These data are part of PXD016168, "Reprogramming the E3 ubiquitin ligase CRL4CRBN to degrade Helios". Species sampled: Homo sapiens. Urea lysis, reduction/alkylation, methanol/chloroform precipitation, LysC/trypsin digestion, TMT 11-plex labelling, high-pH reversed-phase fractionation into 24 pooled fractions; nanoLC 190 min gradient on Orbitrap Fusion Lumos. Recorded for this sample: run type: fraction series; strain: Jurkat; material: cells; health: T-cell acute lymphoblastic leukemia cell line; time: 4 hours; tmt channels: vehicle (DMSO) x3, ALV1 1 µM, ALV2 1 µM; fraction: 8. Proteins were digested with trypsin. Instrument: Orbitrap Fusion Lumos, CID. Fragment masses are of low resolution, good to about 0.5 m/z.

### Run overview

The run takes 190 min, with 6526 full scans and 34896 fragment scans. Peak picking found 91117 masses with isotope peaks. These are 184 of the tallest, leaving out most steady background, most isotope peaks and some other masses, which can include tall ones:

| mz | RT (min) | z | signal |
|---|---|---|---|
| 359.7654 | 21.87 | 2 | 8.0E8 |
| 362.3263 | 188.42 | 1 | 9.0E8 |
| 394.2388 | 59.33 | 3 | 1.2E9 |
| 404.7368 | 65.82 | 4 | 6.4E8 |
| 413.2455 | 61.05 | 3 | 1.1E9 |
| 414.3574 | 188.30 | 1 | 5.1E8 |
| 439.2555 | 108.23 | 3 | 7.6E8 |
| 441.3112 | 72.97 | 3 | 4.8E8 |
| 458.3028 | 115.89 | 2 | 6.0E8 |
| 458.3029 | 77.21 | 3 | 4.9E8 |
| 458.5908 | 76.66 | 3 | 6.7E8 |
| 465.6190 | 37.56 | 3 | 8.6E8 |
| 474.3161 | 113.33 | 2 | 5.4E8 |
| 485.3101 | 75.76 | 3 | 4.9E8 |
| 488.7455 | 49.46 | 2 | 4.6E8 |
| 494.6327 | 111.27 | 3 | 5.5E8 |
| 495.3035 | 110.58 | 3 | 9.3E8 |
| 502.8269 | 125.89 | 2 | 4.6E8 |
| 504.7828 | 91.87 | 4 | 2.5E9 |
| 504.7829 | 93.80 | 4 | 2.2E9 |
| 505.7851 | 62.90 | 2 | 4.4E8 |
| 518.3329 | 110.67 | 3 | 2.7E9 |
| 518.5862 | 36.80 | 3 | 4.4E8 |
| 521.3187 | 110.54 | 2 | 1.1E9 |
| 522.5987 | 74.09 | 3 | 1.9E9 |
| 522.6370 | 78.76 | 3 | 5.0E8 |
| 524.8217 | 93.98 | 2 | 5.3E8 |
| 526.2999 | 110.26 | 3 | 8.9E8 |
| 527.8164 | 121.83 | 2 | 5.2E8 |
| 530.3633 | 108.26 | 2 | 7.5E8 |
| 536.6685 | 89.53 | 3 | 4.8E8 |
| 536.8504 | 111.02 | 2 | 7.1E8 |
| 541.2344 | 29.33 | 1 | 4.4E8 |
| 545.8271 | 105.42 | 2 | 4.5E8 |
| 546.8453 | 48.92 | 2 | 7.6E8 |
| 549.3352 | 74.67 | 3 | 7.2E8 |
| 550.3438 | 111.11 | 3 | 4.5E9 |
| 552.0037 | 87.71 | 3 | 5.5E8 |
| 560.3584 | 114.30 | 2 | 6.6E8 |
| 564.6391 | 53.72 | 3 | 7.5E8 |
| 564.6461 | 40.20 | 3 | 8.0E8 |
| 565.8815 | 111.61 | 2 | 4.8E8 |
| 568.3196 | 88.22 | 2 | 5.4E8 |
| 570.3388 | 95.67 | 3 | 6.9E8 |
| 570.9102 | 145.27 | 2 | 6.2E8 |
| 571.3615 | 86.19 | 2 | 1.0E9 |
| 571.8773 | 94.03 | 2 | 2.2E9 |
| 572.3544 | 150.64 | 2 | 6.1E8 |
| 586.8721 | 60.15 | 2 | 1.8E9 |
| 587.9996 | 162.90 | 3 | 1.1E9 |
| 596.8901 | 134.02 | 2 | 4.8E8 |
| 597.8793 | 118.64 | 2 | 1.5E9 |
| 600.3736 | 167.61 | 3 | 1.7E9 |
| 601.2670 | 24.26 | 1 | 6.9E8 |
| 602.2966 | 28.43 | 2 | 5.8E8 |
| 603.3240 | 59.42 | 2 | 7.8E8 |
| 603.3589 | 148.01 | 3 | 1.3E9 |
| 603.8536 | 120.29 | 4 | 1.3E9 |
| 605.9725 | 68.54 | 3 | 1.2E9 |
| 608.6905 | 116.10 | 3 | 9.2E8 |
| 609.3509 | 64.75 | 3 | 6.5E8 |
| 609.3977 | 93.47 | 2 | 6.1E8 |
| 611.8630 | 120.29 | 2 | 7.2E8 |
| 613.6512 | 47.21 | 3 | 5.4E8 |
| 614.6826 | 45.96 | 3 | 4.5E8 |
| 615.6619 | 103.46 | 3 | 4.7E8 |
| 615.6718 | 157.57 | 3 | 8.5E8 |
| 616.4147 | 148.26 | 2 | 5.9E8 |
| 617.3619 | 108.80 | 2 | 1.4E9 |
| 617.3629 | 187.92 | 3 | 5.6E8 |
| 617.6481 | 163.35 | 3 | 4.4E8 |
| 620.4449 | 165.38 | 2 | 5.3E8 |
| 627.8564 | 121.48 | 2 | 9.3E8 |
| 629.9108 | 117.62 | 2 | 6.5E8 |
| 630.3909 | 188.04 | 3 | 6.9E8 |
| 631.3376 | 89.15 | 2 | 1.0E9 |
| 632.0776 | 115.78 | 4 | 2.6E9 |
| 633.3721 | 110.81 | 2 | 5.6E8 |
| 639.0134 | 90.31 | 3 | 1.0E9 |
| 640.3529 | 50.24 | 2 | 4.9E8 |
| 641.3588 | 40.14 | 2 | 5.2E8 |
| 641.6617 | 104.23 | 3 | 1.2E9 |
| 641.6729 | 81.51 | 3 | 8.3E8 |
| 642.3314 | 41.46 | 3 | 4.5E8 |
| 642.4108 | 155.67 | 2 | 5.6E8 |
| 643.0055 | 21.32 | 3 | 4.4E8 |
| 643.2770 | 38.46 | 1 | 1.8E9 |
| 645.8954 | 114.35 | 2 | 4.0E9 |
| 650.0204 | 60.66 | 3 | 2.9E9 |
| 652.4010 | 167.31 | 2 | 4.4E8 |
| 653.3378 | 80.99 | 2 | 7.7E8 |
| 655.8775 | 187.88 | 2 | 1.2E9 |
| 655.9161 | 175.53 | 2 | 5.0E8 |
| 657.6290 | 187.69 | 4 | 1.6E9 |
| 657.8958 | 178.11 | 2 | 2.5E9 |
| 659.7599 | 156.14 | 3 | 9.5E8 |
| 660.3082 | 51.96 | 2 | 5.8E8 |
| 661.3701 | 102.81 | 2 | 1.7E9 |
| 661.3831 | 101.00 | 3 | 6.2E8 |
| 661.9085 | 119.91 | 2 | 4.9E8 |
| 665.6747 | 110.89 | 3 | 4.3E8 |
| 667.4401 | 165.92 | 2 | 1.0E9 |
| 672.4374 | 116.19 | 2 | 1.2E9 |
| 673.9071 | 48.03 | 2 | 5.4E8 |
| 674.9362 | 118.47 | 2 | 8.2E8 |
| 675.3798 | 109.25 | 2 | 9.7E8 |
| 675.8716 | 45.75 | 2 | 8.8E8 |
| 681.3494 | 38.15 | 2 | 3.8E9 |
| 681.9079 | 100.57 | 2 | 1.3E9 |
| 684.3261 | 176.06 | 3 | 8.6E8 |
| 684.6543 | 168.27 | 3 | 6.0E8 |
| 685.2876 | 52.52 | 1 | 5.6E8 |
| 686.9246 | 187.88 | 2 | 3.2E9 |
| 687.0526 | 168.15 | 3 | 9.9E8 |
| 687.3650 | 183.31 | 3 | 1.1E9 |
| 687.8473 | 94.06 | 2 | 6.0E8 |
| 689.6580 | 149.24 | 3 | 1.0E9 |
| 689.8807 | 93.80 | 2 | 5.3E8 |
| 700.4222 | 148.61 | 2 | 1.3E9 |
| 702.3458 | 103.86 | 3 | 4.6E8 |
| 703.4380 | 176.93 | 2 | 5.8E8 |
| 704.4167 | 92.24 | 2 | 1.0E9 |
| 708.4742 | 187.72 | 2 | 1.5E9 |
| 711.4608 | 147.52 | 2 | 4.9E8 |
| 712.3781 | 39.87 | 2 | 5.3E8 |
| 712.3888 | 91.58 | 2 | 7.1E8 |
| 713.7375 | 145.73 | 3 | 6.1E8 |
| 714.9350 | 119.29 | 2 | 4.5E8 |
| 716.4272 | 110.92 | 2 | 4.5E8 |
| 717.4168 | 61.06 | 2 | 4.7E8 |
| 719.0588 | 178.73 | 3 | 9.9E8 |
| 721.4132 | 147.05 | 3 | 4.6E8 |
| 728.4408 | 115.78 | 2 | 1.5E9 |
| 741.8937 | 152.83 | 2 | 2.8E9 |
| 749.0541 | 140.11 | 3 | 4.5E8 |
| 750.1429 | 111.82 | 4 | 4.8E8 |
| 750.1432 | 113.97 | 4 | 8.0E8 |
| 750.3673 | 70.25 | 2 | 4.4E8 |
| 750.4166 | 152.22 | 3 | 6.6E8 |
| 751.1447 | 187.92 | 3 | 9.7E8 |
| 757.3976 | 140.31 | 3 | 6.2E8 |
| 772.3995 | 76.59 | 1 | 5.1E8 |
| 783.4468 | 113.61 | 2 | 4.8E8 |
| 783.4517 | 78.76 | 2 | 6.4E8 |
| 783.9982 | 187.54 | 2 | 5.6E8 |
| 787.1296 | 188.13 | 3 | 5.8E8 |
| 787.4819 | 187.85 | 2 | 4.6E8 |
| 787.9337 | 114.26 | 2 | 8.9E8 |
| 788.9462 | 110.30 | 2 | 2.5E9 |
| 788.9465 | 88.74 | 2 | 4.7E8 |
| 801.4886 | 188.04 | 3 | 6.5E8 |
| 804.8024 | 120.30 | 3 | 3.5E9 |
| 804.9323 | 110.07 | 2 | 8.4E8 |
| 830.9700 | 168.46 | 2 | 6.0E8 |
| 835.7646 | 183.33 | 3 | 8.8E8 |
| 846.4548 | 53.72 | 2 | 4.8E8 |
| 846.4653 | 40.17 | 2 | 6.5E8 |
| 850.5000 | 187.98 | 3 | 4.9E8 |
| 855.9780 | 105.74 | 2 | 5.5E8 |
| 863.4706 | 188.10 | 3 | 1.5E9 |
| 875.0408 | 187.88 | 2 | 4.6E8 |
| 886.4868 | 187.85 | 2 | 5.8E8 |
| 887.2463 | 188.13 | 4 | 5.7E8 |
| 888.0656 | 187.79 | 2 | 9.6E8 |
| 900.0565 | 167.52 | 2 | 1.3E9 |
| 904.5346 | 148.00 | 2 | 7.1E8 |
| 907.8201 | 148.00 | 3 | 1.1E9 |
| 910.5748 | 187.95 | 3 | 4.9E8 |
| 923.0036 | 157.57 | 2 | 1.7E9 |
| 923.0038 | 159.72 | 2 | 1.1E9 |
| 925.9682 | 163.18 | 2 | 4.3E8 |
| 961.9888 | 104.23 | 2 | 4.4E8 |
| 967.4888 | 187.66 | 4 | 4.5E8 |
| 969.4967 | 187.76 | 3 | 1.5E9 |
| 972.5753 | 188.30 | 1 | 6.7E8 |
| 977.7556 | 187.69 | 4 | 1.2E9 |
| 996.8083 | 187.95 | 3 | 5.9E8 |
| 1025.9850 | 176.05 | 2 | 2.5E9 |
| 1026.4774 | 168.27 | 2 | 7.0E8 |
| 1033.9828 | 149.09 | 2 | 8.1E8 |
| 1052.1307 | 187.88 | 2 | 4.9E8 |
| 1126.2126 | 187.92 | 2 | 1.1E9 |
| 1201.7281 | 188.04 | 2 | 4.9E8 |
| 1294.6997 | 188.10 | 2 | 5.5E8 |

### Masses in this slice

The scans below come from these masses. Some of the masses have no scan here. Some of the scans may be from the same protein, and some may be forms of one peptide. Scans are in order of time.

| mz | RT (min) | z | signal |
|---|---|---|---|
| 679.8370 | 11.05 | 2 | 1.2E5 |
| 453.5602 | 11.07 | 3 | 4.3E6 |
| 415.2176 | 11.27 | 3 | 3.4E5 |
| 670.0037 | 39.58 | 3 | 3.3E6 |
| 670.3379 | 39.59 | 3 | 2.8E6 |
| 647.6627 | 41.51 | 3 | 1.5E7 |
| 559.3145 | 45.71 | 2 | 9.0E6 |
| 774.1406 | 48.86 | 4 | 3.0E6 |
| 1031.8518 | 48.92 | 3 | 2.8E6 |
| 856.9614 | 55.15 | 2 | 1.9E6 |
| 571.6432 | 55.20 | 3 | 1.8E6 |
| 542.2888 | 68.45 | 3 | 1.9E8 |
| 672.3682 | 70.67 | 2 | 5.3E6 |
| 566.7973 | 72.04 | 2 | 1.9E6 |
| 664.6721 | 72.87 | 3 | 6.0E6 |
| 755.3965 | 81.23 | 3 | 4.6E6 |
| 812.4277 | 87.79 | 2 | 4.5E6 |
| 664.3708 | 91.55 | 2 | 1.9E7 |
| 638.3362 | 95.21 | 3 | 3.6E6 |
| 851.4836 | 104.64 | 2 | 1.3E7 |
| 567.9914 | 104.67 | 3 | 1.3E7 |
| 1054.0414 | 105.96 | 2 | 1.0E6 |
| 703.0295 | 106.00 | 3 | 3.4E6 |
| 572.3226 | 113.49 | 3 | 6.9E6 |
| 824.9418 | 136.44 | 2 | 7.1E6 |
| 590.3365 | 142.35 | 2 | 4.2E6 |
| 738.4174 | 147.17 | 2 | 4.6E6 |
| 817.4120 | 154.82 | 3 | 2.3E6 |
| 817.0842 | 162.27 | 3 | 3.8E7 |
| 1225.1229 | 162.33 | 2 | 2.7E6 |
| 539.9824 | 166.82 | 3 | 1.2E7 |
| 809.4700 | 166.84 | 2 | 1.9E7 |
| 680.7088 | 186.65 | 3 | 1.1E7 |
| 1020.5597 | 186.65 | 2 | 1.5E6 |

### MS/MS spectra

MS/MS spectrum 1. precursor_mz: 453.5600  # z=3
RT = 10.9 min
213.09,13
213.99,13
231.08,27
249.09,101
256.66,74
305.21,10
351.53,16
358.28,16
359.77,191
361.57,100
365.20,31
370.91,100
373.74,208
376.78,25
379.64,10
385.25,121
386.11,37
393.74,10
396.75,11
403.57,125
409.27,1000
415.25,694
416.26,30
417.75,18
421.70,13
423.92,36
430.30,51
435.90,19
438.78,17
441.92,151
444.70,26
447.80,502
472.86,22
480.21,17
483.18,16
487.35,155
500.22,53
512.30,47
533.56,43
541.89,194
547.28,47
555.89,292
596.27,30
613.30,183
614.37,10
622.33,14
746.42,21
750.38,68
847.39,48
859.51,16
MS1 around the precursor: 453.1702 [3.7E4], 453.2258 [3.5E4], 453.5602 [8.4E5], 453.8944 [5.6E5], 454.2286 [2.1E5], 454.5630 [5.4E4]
Interpreted peaks:
* 231.08 = y2-H2O
* 249.09 = y2
* 370.91 = b8 3+
* 373.74 = b5 2+
* 409.27 = b9 3+
* 415.25 = b2
* 416.26 = b2 iso1
* 430.30 = b6 2+
* 447.80 = p-H2O 3+
* 472.86 = y8 2+
* 487.35 = b7 2+
* 500.22 = y4
* 512.30 = b3
* 555.89 = b8 2+
* 596.27 = y5-NH3
* 613.30 = y5
* 614.37 = y5 iso1
* 746.42 = b5
* 750.38 = y6
* 847.39 = y7
* 859.51 = b6
Candidates:
1) [TMT6plex]-QGPPHINHDD (99%)
Protein: Calcium homeostasis endoplasmic reticulum protein (CHERP, Q8IWX8)

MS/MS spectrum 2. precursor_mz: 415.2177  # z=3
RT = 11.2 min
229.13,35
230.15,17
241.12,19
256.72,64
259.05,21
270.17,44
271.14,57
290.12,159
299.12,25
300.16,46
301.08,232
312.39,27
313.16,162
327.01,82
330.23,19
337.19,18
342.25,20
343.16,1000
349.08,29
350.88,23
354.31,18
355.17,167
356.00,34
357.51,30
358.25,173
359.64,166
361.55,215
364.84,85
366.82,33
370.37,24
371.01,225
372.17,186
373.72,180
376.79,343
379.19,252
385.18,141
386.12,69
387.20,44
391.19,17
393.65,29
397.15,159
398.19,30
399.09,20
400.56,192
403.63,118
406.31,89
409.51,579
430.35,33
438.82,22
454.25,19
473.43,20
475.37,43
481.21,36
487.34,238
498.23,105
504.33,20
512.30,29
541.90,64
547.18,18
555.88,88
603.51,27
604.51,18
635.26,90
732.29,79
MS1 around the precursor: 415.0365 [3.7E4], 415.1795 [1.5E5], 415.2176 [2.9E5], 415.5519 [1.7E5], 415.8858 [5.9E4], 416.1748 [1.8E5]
Relative to scan 1, this peptide measures about 115.03 Da lighter. Recurring here: that scan's b3, b5 2+, b6 2+, b7 2+, b8 2+ and b8 3+. Shifted by that mass: that scan's y4 to 385.18 (y3 here), y5 to 498.23 (y4 here), y6 to 635.26 (y5 here), y7 to 732.29 (y6 here).
Interpreted peaks:
* 271.14 = y2
* 358.25 = b1
* 366.82 = y6 2+
* 371.01 = b8 3+
* 373.72 = b5 2+
* 385.18 = y3
* 397.15 = b2-H2O
* 406.31 = y7-H2O 2+
* 409.51 = p-H2O 3+
* 430.35 = b6 2+
* 487.34 = b7 2+
* 498.23 = y4
* 512.30 = b3
* 555.88 = b8 2+
* 635.26 = y5
* 732.29 = y6
Candidates:
1) [TMT6plex]-QGPPHINHD (99%)
Protein: Calcium homeostasis endoplasmic reticulum protein (CHERP, Q8IWX8)

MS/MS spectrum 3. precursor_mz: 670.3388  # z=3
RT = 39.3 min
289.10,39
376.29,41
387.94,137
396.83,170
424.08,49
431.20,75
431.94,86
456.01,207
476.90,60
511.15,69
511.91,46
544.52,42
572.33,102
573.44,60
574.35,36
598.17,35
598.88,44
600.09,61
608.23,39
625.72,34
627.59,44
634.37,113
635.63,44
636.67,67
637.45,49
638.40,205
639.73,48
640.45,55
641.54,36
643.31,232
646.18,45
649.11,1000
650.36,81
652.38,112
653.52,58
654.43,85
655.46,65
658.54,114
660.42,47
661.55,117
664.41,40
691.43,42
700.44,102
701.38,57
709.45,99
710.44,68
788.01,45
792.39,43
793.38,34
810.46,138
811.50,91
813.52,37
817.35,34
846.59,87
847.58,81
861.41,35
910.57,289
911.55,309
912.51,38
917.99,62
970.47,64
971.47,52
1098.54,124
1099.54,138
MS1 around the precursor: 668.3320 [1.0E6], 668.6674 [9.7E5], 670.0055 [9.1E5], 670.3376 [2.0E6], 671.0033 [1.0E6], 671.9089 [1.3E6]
Interpreted peaks:
* 456.01 = y7 2+
* 572.33 = y4
* 600.09 = y9 2+
* 691.43 = b5-H2O
* 700.44 = y5
* 701.38 = y5 iso1
* 709.45 = b5
* 810.46 = b6
* 811.50 = b6 iso1
* 813.52 = y6
* 846.59 = y14 2+
* 910.57 = y7
* 970.47 = b7
* 1098.54 = b8
Candidates:
1) [TMT6plex]-SFSGTTC[Carbamidomethyl]QPIQHM[Oxidation]LR at M+1 (95%)
Protein: Protein virilizer homolog (VIRMA, Q69YN4)

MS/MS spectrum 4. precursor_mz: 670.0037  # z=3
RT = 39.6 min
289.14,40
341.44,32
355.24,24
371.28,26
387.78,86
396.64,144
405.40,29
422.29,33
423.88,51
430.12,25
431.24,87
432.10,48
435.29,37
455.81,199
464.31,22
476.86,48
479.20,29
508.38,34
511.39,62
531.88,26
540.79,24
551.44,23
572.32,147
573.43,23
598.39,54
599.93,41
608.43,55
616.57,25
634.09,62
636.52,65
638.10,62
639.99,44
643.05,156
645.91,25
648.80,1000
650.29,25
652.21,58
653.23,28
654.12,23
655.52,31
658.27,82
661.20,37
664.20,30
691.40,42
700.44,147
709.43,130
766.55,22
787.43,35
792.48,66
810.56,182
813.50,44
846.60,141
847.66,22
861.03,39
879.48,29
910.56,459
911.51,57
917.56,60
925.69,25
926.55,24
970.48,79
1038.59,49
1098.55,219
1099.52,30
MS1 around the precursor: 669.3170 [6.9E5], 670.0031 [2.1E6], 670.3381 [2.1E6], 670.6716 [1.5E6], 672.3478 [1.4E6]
Interpreted peaks:
* 435.29 = y3
* 455.81 = y7 2+
* 464.31 = b2
* 551.44 = b3
* 572.32 = y4
* 573.43 = y4 iso1
* 599.93 = y9 2+
* 608.43 = b4
* 691.40 = b5-H2O
* 700.44 = y5
* 709.43 = b5
* 787.43 = b12 2+
* 792.48 = b6-H2O
* 810.56 = b6
* 813.50 = y6
* 846.60 = y14 2+
* 861.03 = b13 2+
* 910.56 = y7
* 911.51 = y7 iso1
* 917.56 = b14 2+
* 970.48 = b7
* 1038.59 = y8
* 1098.55 = b8
* 1099.52 = b8 iso1
Candidates:
1) [TMT6plex]-SFSGTTC[Carbamidomethyl]QPIQHM[Oxidation]LR (99%)
Protein: Protein virilizer homolog (VIRMA, Q69YN4)

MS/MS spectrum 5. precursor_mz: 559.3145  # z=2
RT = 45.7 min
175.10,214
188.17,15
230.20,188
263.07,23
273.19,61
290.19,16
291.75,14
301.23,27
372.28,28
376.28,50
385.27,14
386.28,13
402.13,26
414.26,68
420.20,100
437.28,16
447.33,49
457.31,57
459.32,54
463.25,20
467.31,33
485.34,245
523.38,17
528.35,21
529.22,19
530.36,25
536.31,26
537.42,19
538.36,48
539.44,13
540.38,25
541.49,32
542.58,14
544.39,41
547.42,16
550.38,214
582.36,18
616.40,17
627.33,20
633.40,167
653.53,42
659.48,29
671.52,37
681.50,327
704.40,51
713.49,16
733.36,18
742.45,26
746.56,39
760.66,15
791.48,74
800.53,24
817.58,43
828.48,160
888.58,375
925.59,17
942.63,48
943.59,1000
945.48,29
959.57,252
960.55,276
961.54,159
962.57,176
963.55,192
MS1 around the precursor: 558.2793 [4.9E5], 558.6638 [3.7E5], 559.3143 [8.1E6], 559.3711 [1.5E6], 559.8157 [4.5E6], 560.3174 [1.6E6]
Interpreted peaks:
* 175.10 = y1
* 273.19 = y2-NH3
* 290.19 = y2
* 414.26 = b2
* 420.20 = y3-NH3
* 437.28 = y3
* 457.31 = a3
* 467.31 = b3-H2O
* 485.34 = b3
* 536.31 = y4
* 550.38 = p-H2O 2+
* 582.36 = b4
* 633.40 = y5
* 653.53 = a5
* 681.50 = b5
* 704.40 = y6
* 791.48 = y7
* 800.53 = a6
* 828.48 = b6
* 943.59 = b7
Candidates:
1) [TMT6plex]-PSAPVFDR (99%)
Protein: Protein virilizer homolog (VIRMA, Q69YN4)

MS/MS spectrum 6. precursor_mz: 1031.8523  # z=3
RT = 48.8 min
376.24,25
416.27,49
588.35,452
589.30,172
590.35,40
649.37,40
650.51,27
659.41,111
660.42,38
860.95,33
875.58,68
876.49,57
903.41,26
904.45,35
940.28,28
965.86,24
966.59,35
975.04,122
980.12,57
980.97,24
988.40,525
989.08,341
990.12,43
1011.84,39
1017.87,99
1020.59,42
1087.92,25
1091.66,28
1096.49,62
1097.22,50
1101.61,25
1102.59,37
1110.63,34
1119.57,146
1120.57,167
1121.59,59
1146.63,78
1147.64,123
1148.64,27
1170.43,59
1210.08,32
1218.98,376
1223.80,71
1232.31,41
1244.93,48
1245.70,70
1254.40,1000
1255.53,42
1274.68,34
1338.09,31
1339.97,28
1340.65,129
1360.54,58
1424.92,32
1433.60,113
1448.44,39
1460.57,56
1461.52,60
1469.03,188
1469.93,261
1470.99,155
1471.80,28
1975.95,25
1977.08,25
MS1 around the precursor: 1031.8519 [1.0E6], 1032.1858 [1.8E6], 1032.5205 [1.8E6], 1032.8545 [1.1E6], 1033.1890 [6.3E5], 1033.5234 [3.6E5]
Interpreted peaks:
* 376.24 = y1
* 416.27 = b2
* 588.35 = b4
* 589.30 = b4 iso1
* 649.37 = y4
* 659.41 = b5
* 660.42 = b5 iso1
* 875.58 = y6
* 903.41 = b7
* 988.40 = y17 2+
* 1119.57 = b9
* 1146.63 = y9
* 1339.97 = y24 2+
Candidates:
1) [TMT6plex]-GEGDAPFSEPGTTSTQRPSSPETATK[TMT6plex] (90%)
Protein: Serine/arginine repetitive matrix protein 2 (SRRM2, Q9UQ35)

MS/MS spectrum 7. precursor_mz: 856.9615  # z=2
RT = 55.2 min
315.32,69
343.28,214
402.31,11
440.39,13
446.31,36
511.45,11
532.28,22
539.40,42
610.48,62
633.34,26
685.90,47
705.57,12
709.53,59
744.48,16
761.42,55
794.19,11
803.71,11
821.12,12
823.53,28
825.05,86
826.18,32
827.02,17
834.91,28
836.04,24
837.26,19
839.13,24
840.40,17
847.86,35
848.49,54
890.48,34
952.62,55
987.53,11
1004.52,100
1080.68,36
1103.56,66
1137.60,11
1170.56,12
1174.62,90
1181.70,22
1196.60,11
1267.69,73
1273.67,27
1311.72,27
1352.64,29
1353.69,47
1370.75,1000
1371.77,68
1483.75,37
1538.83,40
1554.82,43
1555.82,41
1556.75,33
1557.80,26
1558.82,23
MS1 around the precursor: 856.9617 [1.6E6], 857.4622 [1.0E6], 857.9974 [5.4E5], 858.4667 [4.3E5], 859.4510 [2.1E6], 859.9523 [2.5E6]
Interpreted peaks:
* 315.32 = a1
* 343.28 = b1
* 440.39 = b2
* 511.45 = a3
* 532.28 = y5
* 539.40 = b3
* 610.48 = b4
* 633.34 = y6
* 685.90 = y13 2+
* 709.53 = b5
* 761.42 = y7
* 823.53 = b6
* 890.48 = y8
* 952.62 = b7
* 1004.52 = y9
* 1080.68 = b8
* 1103.56 = y10
* 1174.62 = y11
* 1181.70 = b9
* 1273.67 = y12
* 1353.69 = y13-NH3
* 1370.75 = y13
* 1371.77 = y13 iso1
* 1538.83 = b13
Candidates:
1) [TMT6plex]-LPVAVNEQTGNGER (99%)
Protein: Protein PAT1 homolog 1 (PATL1, Q86TB9)

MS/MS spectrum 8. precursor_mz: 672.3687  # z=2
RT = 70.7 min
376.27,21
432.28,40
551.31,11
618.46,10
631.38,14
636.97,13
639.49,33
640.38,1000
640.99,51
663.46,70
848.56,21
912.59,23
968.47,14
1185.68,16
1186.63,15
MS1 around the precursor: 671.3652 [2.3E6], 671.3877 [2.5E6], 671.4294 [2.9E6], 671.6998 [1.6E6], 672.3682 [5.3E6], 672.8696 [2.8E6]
Interpreted peaks:
* 376.27 = y1
* 432.28 = b2
* 551.31 = a3
* 618.46 = y3
* 663.46 = p-H2O 2+
* 912.59 = y5
* 968.47 = b6
Candidates:
1) [TMT6plex]-SDFM[Oxidation]LEK[TMT6plex] (90%)
Protein: Holliday junction recognition protein (HJURP, Q8NCD3)

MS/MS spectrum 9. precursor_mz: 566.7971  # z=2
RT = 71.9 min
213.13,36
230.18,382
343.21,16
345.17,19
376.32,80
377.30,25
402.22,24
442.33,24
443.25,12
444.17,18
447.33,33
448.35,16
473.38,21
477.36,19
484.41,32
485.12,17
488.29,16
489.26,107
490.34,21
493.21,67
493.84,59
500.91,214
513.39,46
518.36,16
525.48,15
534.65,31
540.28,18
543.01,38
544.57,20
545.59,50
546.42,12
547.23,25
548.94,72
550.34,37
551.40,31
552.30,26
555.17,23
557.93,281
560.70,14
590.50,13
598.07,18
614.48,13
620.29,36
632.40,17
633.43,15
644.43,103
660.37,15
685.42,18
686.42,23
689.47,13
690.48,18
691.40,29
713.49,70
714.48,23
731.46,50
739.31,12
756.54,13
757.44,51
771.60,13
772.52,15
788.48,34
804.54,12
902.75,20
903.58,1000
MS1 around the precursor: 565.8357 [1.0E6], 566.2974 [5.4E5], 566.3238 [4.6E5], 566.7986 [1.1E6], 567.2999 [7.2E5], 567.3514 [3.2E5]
Interpreted peaks:
* 213.13 = y2-NH3
* 230.18 = y2
* 402.22 = y4
* 442.33 = b2
* 489.26 = y5
* 490.34 = y5 iso1
* 513.39 = b3
* 557.93 = p-H2O 2+
* 620.29 = y6
* 644.43 = b4
* 691.40 = y7
* 713.49 = b5-H2O
* 714.48 = b5-H2O iso1
* 731.46 = b5
* 788.48 = b6
* 903.58 = b7
Candidates:
1) [TMT6plex]-VLAMSGDPN (99%)
Protein: Serine/threonine-protein phosphatase 2A 65 kDa regulatory subunit A alpha isoform (PPP2R1A, P30153)

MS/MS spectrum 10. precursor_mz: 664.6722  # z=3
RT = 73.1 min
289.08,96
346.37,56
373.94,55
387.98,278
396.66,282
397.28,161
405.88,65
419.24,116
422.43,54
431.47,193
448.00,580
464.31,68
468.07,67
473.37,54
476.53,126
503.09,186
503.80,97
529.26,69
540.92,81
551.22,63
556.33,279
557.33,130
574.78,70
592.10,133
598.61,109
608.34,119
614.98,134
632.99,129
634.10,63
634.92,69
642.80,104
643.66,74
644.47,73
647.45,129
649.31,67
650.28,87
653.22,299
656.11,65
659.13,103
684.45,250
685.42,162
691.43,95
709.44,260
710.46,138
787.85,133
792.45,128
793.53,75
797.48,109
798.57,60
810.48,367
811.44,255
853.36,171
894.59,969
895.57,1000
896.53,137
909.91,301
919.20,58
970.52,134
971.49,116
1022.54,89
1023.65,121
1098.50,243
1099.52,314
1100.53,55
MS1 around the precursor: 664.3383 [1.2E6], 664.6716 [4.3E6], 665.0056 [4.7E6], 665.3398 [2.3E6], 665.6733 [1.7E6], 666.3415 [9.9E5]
Against scan 4, the neutral mass is about 15.99 Da lighter. Shared peaks include that scan's b2, b3, b4, b5, b6, b7 and b8. Moved by the same mass, divided by the ion's charge: scan 4's b14 2+ to 909.91, y3 to 419.24, y4 to 556.33, y5 to 684.45, y6 to 797.48.
Interpreted peaks:
* 419.24 = y3
* 448.00 = y7 2+
* 464.31 = b2
* 540.92 = b8-H2O 2+
* 551.22 = b3
* 556.33 = y4
* 557.33 = y4 iso1
* 592.10 = y9 2+
* 598.61 = b9 2+
* 608.34 = b4
* 684.45 = y5
* 691.43 = b5-H2O
* 709.44 = b5
* 710.46 = b5 iso1
* 792.45 = b6-H2O
* 793.53 = b6-H2O iso1
* 797.48 = y6
* 798.57 = y6 iso1
* 810.48 = b6
* 894.59 = y7
* 909.91 = b14 2+
* 970.52 = b7
* 1022.54 = y8
* 1098.50 = b8
Candidates:
1) [TMT6plex]-SFSGTTC[Carbamidomethyl]QPIQHMLR (99%)
Protein: Protein virilizer homolog (VIRMA, Q69YN4)

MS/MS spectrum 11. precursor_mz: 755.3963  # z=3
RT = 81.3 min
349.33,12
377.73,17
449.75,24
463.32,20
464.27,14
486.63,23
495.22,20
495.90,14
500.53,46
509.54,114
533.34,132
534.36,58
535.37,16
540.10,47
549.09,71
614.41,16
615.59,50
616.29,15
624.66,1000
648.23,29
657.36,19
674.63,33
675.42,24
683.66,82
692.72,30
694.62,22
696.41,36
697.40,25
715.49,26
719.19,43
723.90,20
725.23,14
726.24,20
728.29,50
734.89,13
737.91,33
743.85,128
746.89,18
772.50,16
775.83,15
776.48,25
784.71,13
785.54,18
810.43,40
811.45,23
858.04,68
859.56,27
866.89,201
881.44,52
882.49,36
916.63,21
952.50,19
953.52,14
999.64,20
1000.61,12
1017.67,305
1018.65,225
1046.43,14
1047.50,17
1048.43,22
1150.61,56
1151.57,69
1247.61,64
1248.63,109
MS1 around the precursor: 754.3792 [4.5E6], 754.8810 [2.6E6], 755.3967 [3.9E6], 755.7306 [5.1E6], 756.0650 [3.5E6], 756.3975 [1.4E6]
Interpreted peaks:
* 509.54 = b9 2+
* 533.34 = y5
* 534.36 = y5 iso1
* 624.66 = y12 2+
* 683.66 = b13-H2O 2+
* 696.41 = y6
* 715.49 = b5
* 737.91 = y15-H2O 2+
* 810.43 = y7
* 811.45 = y7 iso1
* 859.56 = b7
* 866.89 = b16 2+
* 881.44 = y8
* 916.63 = b8
* 1017.67 = b9
* 1018.65 = b9 iso1
* 1150.61 = y11
* 1247.61 = y12
Candidates:
1) [TMT6plex]-ALSLTGSGTPPTAANYPSSSR (99%)
Protein: Serine/arginine repetitive matrix protein 2 (SRRM2, Q9UQ35)

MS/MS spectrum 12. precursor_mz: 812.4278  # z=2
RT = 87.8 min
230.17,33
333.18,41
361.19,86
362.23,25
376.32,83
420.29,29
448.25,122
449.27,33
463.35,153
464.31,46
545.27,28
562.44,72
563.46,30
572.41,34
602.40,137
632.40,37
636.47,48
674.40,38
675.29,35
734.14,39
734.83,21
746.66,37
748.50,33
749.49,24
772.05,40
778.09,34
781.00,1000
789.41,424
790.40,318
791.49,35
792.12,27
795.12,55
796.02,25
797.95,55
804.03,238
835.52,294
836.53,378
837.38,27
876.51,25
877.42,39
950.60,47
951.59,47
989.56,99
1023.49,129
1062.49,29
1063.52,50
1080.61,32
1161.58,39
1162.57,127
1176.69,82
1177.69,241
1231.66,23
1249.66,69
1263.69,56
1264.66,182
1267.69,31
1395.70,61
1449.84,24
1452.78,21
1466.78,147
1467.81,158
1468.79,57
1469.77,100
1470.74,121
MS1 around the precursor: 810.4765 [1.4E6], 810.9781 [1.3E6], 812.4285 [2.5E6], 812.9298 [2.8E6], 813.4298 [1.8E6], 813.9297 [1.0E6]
Interpreted peaks:
* 333.18 = a1
* 361.19 = b1
* 362.23 = b1 iso1
* 376.32 = y1
* 420.29 = a2
* 448.25 = b2
* 449.27 = b2 iso1
* 463.35 = y2
* 464.31 = y2 iso1
* 545.27 = b3
* 562.44 = y3
* 563.46 = y3 iso1
* 632.40 = y9 2+
* 674.40 = b4
* 748.50 = y4
* 789.41 = b5
* 835.52 = y5
* 876.51 = b6
* 950.60 = y6
* 1062.49 = b7
* 1161.58 = b8
* 1176.69 = y8
* 1263.69 = y9
Candidates:
1) [TMT6plex]-MSPEDSWVSK[TMT6plex] (99%)
Protein: Transcription elongation factor SPT4 (SUPT4H1, P63272)

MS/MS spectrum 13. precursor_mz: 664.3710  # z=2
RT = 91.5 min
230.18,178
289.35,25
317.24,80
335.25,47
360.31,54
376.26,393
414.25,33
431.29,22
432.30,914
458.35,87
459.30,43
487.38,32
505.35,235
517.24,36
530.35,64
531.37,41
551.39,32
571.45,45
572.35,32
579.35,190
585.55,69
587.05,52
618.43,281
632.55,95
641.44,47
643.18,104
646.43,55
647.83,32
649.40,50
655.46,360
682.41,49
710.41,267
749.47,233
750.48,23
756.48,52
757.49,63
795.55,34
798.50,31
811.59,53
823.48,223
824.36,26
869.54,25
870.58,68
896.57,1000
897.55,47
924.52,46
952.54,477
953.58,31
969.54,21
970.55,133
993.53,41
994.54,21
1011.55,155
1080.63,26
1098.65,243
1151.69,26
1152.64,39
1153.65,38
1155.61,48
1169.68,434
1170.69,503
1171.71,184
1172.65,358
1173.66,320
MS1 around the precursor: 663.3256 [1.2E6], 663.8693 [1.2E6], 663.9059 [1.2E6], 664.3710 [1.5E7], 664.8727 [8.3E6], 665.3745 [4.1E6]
Relative to scan 8, this peptide measures about 16.00 Da lighter. The peaks in common include that scan's b2, y1 and y3. Moved by the same mass: that scan's b6 to 952.54, y5 to 896.57.
Interpreted peaks:
* 289.35 = a1
* 317.24 = b1
* 376.26 = y1
* 414.25 = b2-H2O
* 432.30 = b2
* 487.38 = y2-H2O
* 505.35 = y2
* 551.39 = a3
* 579.35 = b3
* 618.43 = y3
* 655.46 = p-H2O 2+
* 682.41 = a4
* 710.41 = b4
* 749.47 = y4
* 750.48 = y4 iso1
* 823.48 = b5
* 824.36 = b5 iso1
* 896.57 = y5
* 897.55 = y5 iso1
* 924.52 = a6
* 952.54 = b6
* 953.58 = b6 iso1
* 993.53 = y6-H2O
* 1011.55 = y6
Candidates:
1) [TMT6plex]-SDFMLEK[TMT6plex] (99%)
Protein: Holliday junction recognition protein (HJURP, Q8NCD3)

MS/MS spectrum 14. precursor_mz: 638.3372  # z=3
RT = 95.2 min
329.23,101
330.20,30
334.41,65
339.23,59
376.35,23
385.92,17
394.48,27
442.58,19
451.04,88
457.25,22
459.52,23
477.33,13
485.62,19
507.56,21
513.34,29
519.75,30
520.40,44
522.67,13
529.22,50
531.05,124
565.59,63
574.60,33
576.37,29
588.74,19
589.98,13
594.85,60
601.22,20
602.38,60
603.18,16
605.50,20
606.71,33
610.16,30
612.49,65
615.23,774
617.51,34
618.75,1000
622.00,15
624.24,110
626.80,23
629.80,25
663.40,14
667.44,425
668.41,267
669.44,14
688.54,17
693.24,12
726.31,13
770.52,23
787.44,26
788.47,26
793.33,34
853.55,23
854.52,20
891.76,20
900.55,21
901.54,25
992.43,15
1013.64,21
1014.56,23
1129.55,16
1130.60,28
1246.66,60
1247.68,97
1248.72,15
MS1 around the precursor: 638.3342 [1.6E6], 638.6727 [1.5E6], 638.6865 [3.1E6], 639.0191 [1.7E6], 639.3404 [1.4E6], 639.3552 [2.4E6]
Interpreted peaks:
* 329.23 = y3
* 334.41 = y6 2+
* 451.04 = b6 2+
* 457.25 = y4
* 507.56 = y9 2+
* 531.05 = b7 2+
* 615.23 = b9-H2O 2+
* 618.75 = y11-H2O 2+
* 624.24 = b9 2+
* 667.44 = y6
* 787.44 = b5
* 853.55 = y8
* 900.55 = b6
* 1013.64 = y9
* 1246.66 = b9
Candidates:
1) [TMT6plex]-MSPNQLC[Carbamidomethyl]SVPLQPGR (90%)
Protein: a variant or close relative of Protein PAT1 homolog 1 (PATL1, Q86TB9)

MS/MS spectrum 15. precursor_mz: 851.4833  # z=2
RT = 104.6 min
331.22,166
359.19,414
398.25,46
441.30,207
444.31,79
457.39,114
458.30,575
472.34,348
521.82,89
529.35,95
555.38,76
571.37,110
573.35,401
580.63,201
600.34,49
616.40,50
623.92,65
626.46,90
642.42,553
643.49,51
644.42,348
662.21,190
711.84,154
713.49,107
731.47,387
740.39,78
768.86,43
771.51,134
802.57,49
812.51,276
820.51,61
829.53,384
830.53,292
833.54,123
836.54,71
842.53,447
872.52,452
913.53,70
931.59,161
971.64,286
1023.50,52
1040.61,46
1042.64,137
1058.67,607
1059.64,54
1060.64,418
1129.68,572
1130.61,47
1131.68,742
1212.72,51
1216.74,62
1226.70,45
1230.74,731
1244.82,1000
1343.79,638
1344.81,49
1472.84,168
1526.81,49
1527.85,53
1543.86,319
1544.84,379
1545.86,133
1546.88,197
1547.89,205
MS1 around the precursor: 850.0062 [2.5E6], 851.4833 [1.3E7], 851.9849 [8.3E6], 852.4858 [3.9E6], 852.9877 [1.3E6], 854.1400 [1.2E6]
Interpreted peaks:
* 331.22 = a1
* 359.19 = b1
* 441.30 = y4-NH3
* 444.31 = a2
* 458.30 = y4
* 472.34 = b2
* 555.38 = b3-H2O
* 571.37 = y5
* 573.35 = b3
* 616.40 = a4
* 626.46 = b4-H2O
* 642.42 = y6
* 643.49 = y6 iso1
* 644.42 = b4
* 713.49 = b5-H2O
* 731.47 = b5
* 771.51 = y7
* 802.57 = a6
* 812.51 = b6-H2O
* 830.53 = b6
* 842.53 = p-H2O 2+
* 872.52 = y8
* 913.53 = b7-H2O
* 931.59 = b7
* 971.64 = y9
* 1040.61 = y10-H2O
* 1042.64 = b8-H2O
* 1058.67 = y10
* 1059.64 = y10 iso1
* 1060.64 = b8
* 1129.68 = y11
* 1130.61 = y11 iso1
* 1131.68 = b9
* 1212.72 = y12-H2O
* 1216.74 = a10
* 1226.70 = b10-H2O
* 1230.74 = y12
* 1244.82 = b10
* 1343.79 = y13
* 1344.81 = y13 iso1
* 1527.85 = b13
Candidates:
1) [TMT6plex]-ELTASVTEAIPVSR (99%)
Protein: Protein PRRC2A (PRRC2A, P48634)

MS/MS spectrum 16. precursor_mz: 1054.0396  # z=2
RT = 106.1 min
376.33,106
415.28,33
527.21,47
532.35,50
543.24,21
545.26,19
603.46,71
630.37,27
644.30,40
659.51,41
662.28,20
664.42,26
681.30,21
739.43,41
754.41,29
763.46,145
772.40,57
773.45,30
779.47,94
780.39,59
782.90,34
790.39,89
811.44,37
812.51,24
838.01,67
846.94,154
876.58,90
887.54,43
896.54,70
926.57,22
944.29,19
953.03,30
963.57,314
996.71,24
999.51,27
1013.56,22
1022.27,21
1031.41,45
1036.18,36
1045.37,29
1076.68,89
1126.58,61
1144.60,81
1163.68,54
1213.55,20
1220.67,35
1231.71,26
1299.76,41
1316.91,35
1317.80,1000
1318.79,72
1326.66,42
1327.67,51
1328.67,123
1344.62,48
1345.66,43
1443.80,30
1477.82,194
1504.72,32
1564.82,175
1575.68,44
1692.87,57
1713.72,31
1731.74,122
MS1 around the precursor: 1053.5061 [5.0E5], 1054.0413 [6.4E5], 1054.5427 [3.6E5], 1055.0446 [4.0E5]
Interpreted peaks:
* 376.33 = y1
* 415.28 = b4
* 532.35 = y3
* 543.24 = b5
* 603.46 = y4
* 630.37 = b6
* 659.51 = y11 2+
* 739.43 = y12 2+
* 763.46 = y5
* 772.40 = b7-H2O
* 790.39 = b7
* 846.94 = y14 2+
* 876.58 = y6
* 887.54 = b8
* 896.54 = y15 2+
* 926.57 = b9-H2O
* 953.03 = y16 2+
* 963.57 = y7
* 996.71 = y17 2+
* 1013.56 = b10-H2O
* 1031.41 = b10
* 1076.68 = y8
* 1126.58 = b11-H2O
* 1144.60 = b11
* 1163.68 = y9
* 1213.55 = b12-H2O
* 1220.67 = y10
* 1231.71 = b12
* 1299.76 = y11-H2O
* 1317.80 = y11
* 1318.79 = y11 iso1
* 1326.66 = b13-H2O
* 1327.67 = b13-NH3
* 1344.62 = b13
* 1345.66 = b13 iso1
* 1477.82 = y12
* 1504.72 = b14
* 1564.82 = y13
* 1575.68 = b15
* 1692.87 = y14
* 1731.74 = b17
Candidates:
1) DSLVQSC[Carbamidomethyl]PGSLSLC[Carbamidomethyl]AGVK[TMT6plex] (99%)
Protein: Serine/arginine repetitive matrix protein 2 (SRRM2, Q9UQ35)

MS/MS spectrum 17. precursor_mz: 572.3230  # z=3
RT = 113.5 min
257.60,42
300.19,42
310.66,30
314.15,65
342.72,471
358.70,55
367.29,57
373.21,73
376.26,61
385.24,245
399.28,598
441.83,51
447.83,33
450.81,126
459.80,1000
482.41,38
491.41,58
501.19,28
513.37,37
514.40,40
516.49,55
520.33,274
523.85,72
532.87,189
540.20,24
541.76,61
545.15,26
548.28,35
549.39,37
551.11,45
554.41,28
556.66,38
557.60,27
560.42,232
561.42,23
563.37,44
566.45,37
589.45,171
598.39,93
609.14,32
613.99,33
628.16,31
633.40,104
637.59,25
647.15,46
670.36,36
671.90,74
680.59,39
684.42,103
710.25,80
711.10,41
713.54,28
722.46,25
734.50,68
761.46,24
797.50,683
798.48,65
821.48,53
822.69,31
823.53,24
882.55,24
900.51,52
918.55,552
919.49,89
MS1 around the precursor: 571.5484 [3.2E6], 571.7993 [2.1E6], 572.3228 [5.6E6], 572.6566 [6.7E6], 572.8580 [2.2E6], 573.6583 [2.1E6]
Interpreted peaks:
* 342.72 = b4 2+
* 367.29 = b1
* 373.21 = y3
* 399.28 = b5 2+
* 447.83 = b6 2+
* 450.81 = y8-H2O 2+
* 459.80 = y8 2+
* 491.41 = b7 2+
* 514.40 = b2
* 520.33 = y4
* 532.87 = b8-H2O 2+
* 589.45 = b9-H2O 2+
* 598.39 = b9 2+
* 633.40 = y5
* 671.90 = b10 2+
* 684.42 = b4
* 722.46 = b11 2+
* 734.50 = y6
* 797.50 = b5
* 798.48 = b5 iso1
* 821.48 = y7
* 918.55 = y8
* 919.49 = y8 iso1
Candidates:
1) [TMT6plex]-HM[Oxidation]LGLPSTLFTPR (99%)
Protein: Dual specificity mitogen-activated protein kinase kinase 7 (MAP2K7, O14733)

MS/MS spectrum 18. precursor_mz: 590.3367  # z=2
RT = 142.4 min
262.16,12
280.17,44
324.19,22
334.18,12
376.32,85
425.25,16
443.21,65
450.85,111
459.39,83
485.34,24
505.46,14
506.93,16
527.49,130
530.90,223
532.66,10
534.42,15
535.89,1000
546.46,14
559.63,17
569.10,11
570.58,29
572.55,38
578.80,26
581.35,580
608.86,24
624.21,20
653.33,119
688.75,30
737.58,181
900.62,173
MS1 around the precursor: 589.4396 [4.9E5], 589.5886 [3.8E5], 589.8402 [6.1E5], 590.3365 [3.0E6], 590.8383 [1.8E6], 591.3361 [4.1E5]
Interpreted peaks:
* 280.17 = y2
* 443.21 = y3
* 527.49 = b3
* 581.35 = p-H2O 2+
* 653.33 = y5
* 737.58 = b5
* 900.62 = b6
Candidates:
1) [TMT6plex]-VVVPIYC[Carbamidomethyl]T (98%)
Protein: Calcium homeostasis endoplasmic reticulum protein (CHERP, Q8IWX8)

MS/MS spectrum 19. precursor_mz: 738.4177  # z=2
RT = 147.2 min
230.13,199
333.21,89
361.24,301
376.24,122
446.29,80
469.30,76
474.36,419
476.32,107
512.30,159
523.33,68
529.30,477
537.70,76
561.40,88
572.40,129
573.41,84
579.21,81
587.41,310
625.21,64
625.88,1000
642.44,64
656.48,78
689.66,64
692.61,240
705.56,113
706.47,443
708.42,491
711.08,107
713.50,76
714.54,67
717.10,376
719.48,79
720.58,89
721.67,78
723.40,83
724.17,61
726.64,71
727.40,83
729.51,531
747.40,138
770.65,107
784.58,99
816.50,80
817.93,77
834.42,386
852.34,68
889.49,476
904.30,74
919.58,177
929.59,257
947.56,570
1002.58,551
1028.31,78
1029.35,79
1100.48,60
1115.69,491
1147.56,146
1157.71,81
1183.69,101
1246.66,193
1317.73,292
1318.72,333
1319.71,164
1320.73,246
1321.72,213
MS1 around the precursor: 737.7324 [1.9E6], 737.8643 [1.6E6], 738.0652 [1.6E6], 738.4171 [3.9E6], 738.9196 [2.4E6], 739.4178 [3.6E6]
Interpreted peaks:
* 333.21 = a1
* 361.24 = b1
* 446.29 = a2
* 474.36 = b2
* 512.30 = y5-NH3
* 529.30 = y5
* 587.41 = b3
* 642.44 = y6
* 719.48 = a4
* 747.40 = b4
* 816.50 = b5-H2O
* 834.42 = b5
* 889.49 = y8
* 919.58 = a6
* 929.59 = b6-H2O
* 947.56 = b6
* 1002.58 = y9
* 1115.69 = y10
* 1157.71 = b8
Candidates:
1) [TMT6plex]-MLLC[Carbamidomethyl]SIPLSGR (99%)
Protein: Protein virilizer homolog (VIRMA, Q69YN4)

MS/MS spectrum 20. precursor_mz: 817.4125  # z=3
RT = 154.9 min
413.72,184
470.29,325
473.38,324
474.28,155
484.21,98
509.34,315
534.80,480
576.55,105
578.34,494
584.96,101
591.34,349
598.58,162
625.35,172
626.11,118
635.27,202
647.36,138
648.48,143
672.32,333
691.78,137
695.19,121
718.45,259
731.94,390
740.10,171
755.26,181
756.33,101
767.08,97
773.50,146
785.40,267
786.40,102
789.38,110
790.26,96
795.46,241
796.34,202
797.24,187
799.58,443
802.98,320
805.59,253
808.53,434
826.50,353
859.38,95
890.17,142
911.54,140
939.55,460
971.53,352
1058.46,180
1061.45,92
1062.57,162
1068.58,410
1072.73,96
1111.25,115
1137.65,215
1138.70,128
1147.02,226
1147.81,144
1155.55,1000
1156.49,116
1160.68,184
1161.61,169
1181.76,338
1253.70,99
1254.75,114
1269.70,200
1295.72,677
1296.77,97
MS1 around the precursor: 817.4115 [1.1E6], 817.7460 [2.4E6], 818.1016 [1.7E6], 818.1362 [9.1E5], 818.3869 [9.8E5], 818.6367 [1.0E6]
Interpreted peaks:
* 509.34 = y4
* 578.34 = y10 2+
* 635.27 = y11 2+
* 648.48 = b9 2+
* 672.32 = y5
* 691.78 = y12 2+
* 785.40 = y6
* 786.40 = y6 iso1
* 826.50 = b5
* 890.17 = b14 2+
* 911.54 = a6
* 939.55 = b6
* 971.53 = y8
* 1058.46 = y9
* 1068.58 = b7
* 1072.73 = b17-H2O 2+
* 1155.55 = y10
* 1156.49 = y10 iso1
* 1181.76 = b8
* 1269.70 = y11
* 1295.72 = b9
* 1296.77 = b9 iso1
Candidates:
1) [TMT6plex]-FYSQAIELNPSN[Deamidated]AIYYGNR (80%)
2) another sequence or form (20%)
Protein: Serine/threonine-protein phosphatase 5 (PPP5C, P53041), if the peptide is right

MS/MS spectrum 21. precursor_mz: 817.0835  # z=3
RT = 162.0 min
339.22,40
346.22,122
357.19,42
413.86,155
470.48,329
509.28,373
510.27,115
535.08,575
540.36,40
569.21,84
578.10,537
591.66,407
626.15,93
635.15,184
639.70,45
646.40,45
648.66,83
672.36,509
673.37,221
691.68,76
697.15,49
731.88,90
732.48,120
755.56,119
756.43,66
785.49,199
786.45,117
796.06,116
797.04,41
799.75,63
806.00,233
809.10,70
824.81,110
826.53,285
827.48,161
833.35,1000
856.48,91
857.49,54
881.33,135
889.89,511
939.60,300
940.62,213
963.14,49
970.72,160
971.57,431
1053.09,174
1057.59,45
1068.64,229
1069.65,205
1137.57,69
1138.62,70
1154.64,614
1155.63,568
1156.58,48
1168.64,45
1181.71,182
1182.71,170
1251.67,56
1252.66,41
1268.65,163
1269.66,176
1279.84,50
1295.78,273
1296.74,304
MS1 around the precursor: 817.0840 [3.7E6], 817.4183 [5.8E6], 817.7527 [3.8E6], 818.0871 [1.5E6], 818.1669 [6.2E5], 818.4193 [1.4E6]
Interpreted peaks:
* 346.22 = y3
* 413.86 = b5 2+
* 470.48 = b6 2+
* 509.28 = y4
* 510.27 = y4 iso1
* 535.08 = b7 2+
* 540.36 = b2
* 578.10 = y10 2+
* 635.15 = y11 2+
* 648.66 = b9 2+
* 672.36 = y5
* 673.37 = y5 iso1
* 691.68 = y12 2+
* 697.15 = b10 2+
* 755.56 = b4
* 756.43 = b4 iso1
* 785.49 = y6
* 786.45 = y6 iso1
* 826.53 = b5
* 827.48 = b5 iso1
* 833.35 = b13 2+
* 856.48 = y7
* 857.49 = y7 iso1
* 889.89 = b14 2+
* 939.60 = b6
* 940.62 = b6 iso1
* 1057.59 = y9
* 1068.64 = b7
* 1137.57 = y10-NH3
* 1154.64 = y10
* 1155.63 = y10 iso1
* 1181.71 = b8
* 1182.71 = b8 iso1
* 1251.67 = y11-NH3
* 1252.66 = y11-NH3 iso1
* 1268.65 = y11
* 1295.78 = b9
Candidates:
1) [TMT6plex]-FYSQAIELNPSNAIYYGNR (99%)
Protein: Serine/threonine-protein phosphatase 5 (PPP5C, P53041)

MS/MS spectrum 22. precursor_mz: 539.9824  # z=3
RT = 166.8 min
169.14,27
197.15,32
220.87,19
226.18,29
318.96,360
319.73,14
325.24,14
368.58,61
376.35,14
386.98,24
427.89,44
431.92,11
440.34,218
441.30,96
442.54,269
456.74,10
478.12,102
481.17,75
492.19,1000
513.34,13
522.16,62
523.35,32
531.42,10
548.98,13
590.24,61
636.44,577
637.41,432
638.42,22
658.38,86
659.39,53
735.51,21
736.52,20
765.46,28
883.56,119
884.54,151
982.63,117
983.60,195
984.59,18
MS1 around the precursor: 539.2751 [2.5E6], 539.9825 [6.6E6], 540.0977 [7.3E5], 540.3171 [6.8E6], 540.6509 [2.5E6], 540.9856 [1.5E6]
Interpreted peaks:
* 318.96 = y6 2+
* 368.58 = y7 2+
* 440.34 = y4
* 442.54 = b5 2+
* 481.17 = y9 2+
* 492.19 = b6 2+
* 636.44 = y6
* 658.38 = b3
* 735.51 = y7
* 883.56 = b5
* 982.63 = b6
Candidates:
1) [TMT6plex]-WELPQVPVPAPR (90%)
Protein: Rho GTPase-activating protein 27 (ARHGAP27, Q6ZUM4)

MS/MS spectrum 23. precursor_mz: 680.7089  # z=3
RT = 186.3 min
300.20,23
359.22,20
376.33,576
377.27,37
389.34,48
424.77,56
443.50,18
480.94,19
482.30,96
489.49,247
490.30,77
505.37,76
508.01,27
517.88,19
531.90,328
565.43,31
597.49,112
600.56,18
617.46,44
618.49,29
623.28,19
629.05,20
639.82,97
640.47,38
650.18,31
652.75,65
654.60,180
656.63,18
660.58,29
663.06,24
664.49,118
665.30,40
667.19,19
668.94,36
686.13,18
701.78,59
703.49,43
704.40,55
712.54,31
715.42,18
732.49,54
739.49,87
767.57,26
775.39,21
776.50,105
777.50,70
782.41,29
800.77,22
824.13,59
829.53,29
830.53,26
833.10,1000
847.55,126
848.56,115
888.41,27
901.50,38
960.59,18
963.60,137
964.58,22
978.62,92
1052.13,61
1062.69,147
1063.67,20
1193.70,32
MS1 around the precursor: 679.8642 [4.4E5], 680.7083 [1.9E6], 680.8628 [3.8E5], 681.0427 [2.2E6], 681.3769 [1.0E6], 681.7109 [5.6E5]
Interpreted peaks:
* 376.33 = y1
* 377.27 = y1 iso1
* 482.30 = b7 2+
* 489.49 = y2
* 490.30 = y2 iso1
* 531.90 = b8 2+
* 565.43 = b3
* 617.46 = y3
* 664.49 = b4
* 665.30 = b4 iso1
* 703.49 = b11-H2O 2+
* 712.54 = b11 2+
* 732.49 = y4
* 776.50 = b12 2+
* 829.53 = y5-H2O
* 833.10 = b13 2+
* 847.55 = y5
* 963.60 = b7
* 964.58 = b7 iso1
* 978.62 = y6
* 1062.69 = b8
* 1063.67 = b8 iso1
* 1193.70 = b9
Candidates:
1) [TMT6plex]-TAYVLADVMDDQLK[TMT6plex] (99%)
Protein: Protein virilizer homolog (VIRMA, Q69YN4)

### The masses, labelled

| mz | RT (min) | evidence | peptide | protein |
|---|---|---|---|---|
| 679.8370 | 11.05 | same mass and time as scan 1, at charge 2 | [TMT6plex]-QGPPHINHDD | CHERP |
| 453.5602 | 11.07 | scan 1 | [TMT6plex]-QGPPHINHDD | CHERP |
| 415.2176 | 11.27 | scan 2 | [TMT6plex]-QGPPHINHD | CHERP |
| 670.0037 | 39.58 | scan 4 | [TMT6plex]-SFSGTTC[Carbamidomethyl]QPIQHM[Oxidation]LR | VIRMA |
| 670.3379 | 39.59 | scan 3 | [TMT6plex]-SFSGTTC[Carbamidomethyl]QPIQHM[Oxidation]LR at M+1 | VIRMA |
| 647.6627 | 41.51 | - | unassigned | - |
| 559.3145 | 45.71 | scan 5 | [TMT6plex]-PSAPVFDR | VIRMA |
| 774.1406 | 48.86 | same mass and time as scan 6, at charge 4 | [TMT6plex]-GEGDAPFSEPGTTSTQRPSSPETATK[TMT6plex] | SRRM2 |
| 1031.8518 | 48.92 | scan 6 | [TMT6plex]-GEGDAPFSEPGTTSTQRPSSPETATK[TMT6plex] | SRRM2 |
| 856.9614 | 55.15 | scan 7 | [TMT6plex]-LPVAVNEQTGNGER | PATL1 |
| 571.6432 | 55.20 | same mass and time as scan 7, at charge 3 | [TMT6plex]-LPVAVNEQTGNGER | PATL1 |
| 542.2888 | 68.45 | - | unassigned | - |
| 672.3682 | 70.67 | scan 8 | [TMT6plex]-SDFM[Oxidation]LEK[TMT6plex] | HJURP |
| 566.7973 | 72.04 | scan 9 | [TMT6plex]-VLAMSGDPN | PPP2R1A |
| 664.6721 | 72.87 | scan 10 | [TMT6plex]-SFSGTTC[Carbamidomethyl]QPIQHMLR | VIRMA |
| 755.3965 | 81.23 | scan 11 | [TMT6plex]-ALSLTGSGTPPTAANYPSSSR | SRRM2 |
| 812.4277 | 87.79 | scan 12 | [TMT6plex]-MSPEDSWVSK[TMT6plex] | SUPT4H1 |
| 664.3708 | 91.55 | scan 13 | [TMT6plex]-SDFMLEK[TMT6plex] | HJURP |
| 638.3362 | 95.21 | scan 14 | [TMT6plex]-MSPNQLC[Carbamidomethyl]SVPLQPGR | a variant or close relative of PATL1 |
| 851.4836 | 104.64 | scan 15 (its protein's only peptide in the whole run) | [TMT6plex]-ELTASVTEAIPVSR | PRRC2A (rests on one peptide) |
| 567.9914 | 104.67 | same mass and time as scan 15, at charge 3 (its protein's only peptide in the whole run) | [TMT6plex]-ELTASVTEAIPVSR | PRRC2A (rests on one peptide) |
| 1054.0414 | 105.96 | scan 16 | DSLVQSC[Carbamidomethyl]PGSLSLC[Carbamidomethyl]AGVK[TMT6plex] | SRRM2 |
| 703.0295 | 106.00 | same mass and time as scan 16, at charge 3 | DSLVQSC[Carbamidomethyl]PGSLSLC[Carbamidomethyl]AGVK[TMT6plex] | SRRM2 |
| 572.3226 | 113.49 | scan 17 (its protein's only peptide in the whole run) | [TMT6plex]-HM[Oxidation]LGLPSTLFTPR | MAP2K7 (rests on one peptide) |
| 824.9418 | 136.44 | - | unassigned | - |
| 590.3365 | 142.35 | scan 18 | [TMT6plex]-VVVPIYC[Carbamidomethyl]T | CHERP |
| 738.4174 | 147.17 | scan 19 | [TMT6plex]-MLLC[Carbamidomethyl]SIPLSGR | VIRMA |
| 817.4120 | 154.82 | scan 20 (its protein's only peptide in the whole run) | [TMT6plex]-FYSQAIELNPSN[Deamidated]AIYYGNR (uncertain) | PPP5C, if the peptide is right (rests on one peptide) |
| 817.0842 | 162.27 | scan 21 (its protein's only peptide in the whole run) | [TMT6plex]-FYSQAIELNPSNAIYYGNR | PPP5C (rests on one peptide) |
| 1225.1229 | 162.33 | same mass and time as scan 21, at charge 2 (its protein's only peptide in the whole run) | [TMT6plex]-FYSQAIELNPSNAIYYGNR | PPP5C (rests on one peptide) |
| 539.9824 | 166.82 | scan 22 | [TMT6plex]-WELPQVPVPAPR | ARHGAP27 |
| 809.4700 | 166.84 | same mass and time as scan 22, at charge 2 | [TMT6plex]-WELPQVPVPAPR | ARHGAP27 |
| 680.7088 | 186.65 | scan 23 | [TMT6plex]-TAYVLADVMDDQLK[TMT6plex] | VIRMA |
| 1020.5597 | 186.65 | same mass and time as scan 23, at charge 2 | [TMT6plex]-TAYVLADVMDDQLK[TMT6plex] | VIRMA |

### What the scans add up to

- Scans 1, 2 and 18: 3 peptides of Calcium homeostasis endoplasmic reticulum protein (CHERP, Q8IWX8). These scans cover residues 240-247 and 629-638 of its 916 residues.
- Scans 3, 4, 5, 10, 19 and 23: 4 peptides of Protein virilizer homolog (VIRMA, Q69YN4). These scans cover residues 79-86, 1042-1052, 1164-1178 and 1516-1529 of its 1812 residues.
- Scans 6, 11 and 16: 3 peptides of Serine/arginine repetitive matrix protein 2 (SRRM2, Q9UQ35). These scans cover residues 304-329, 1023-1040 and 2308-2328 of its 2752 residues.
- Scans 7 and 14: 2 peptides of Protein PAT1 homolog 1 (PATL1, Q86TB9) or of its close relatives.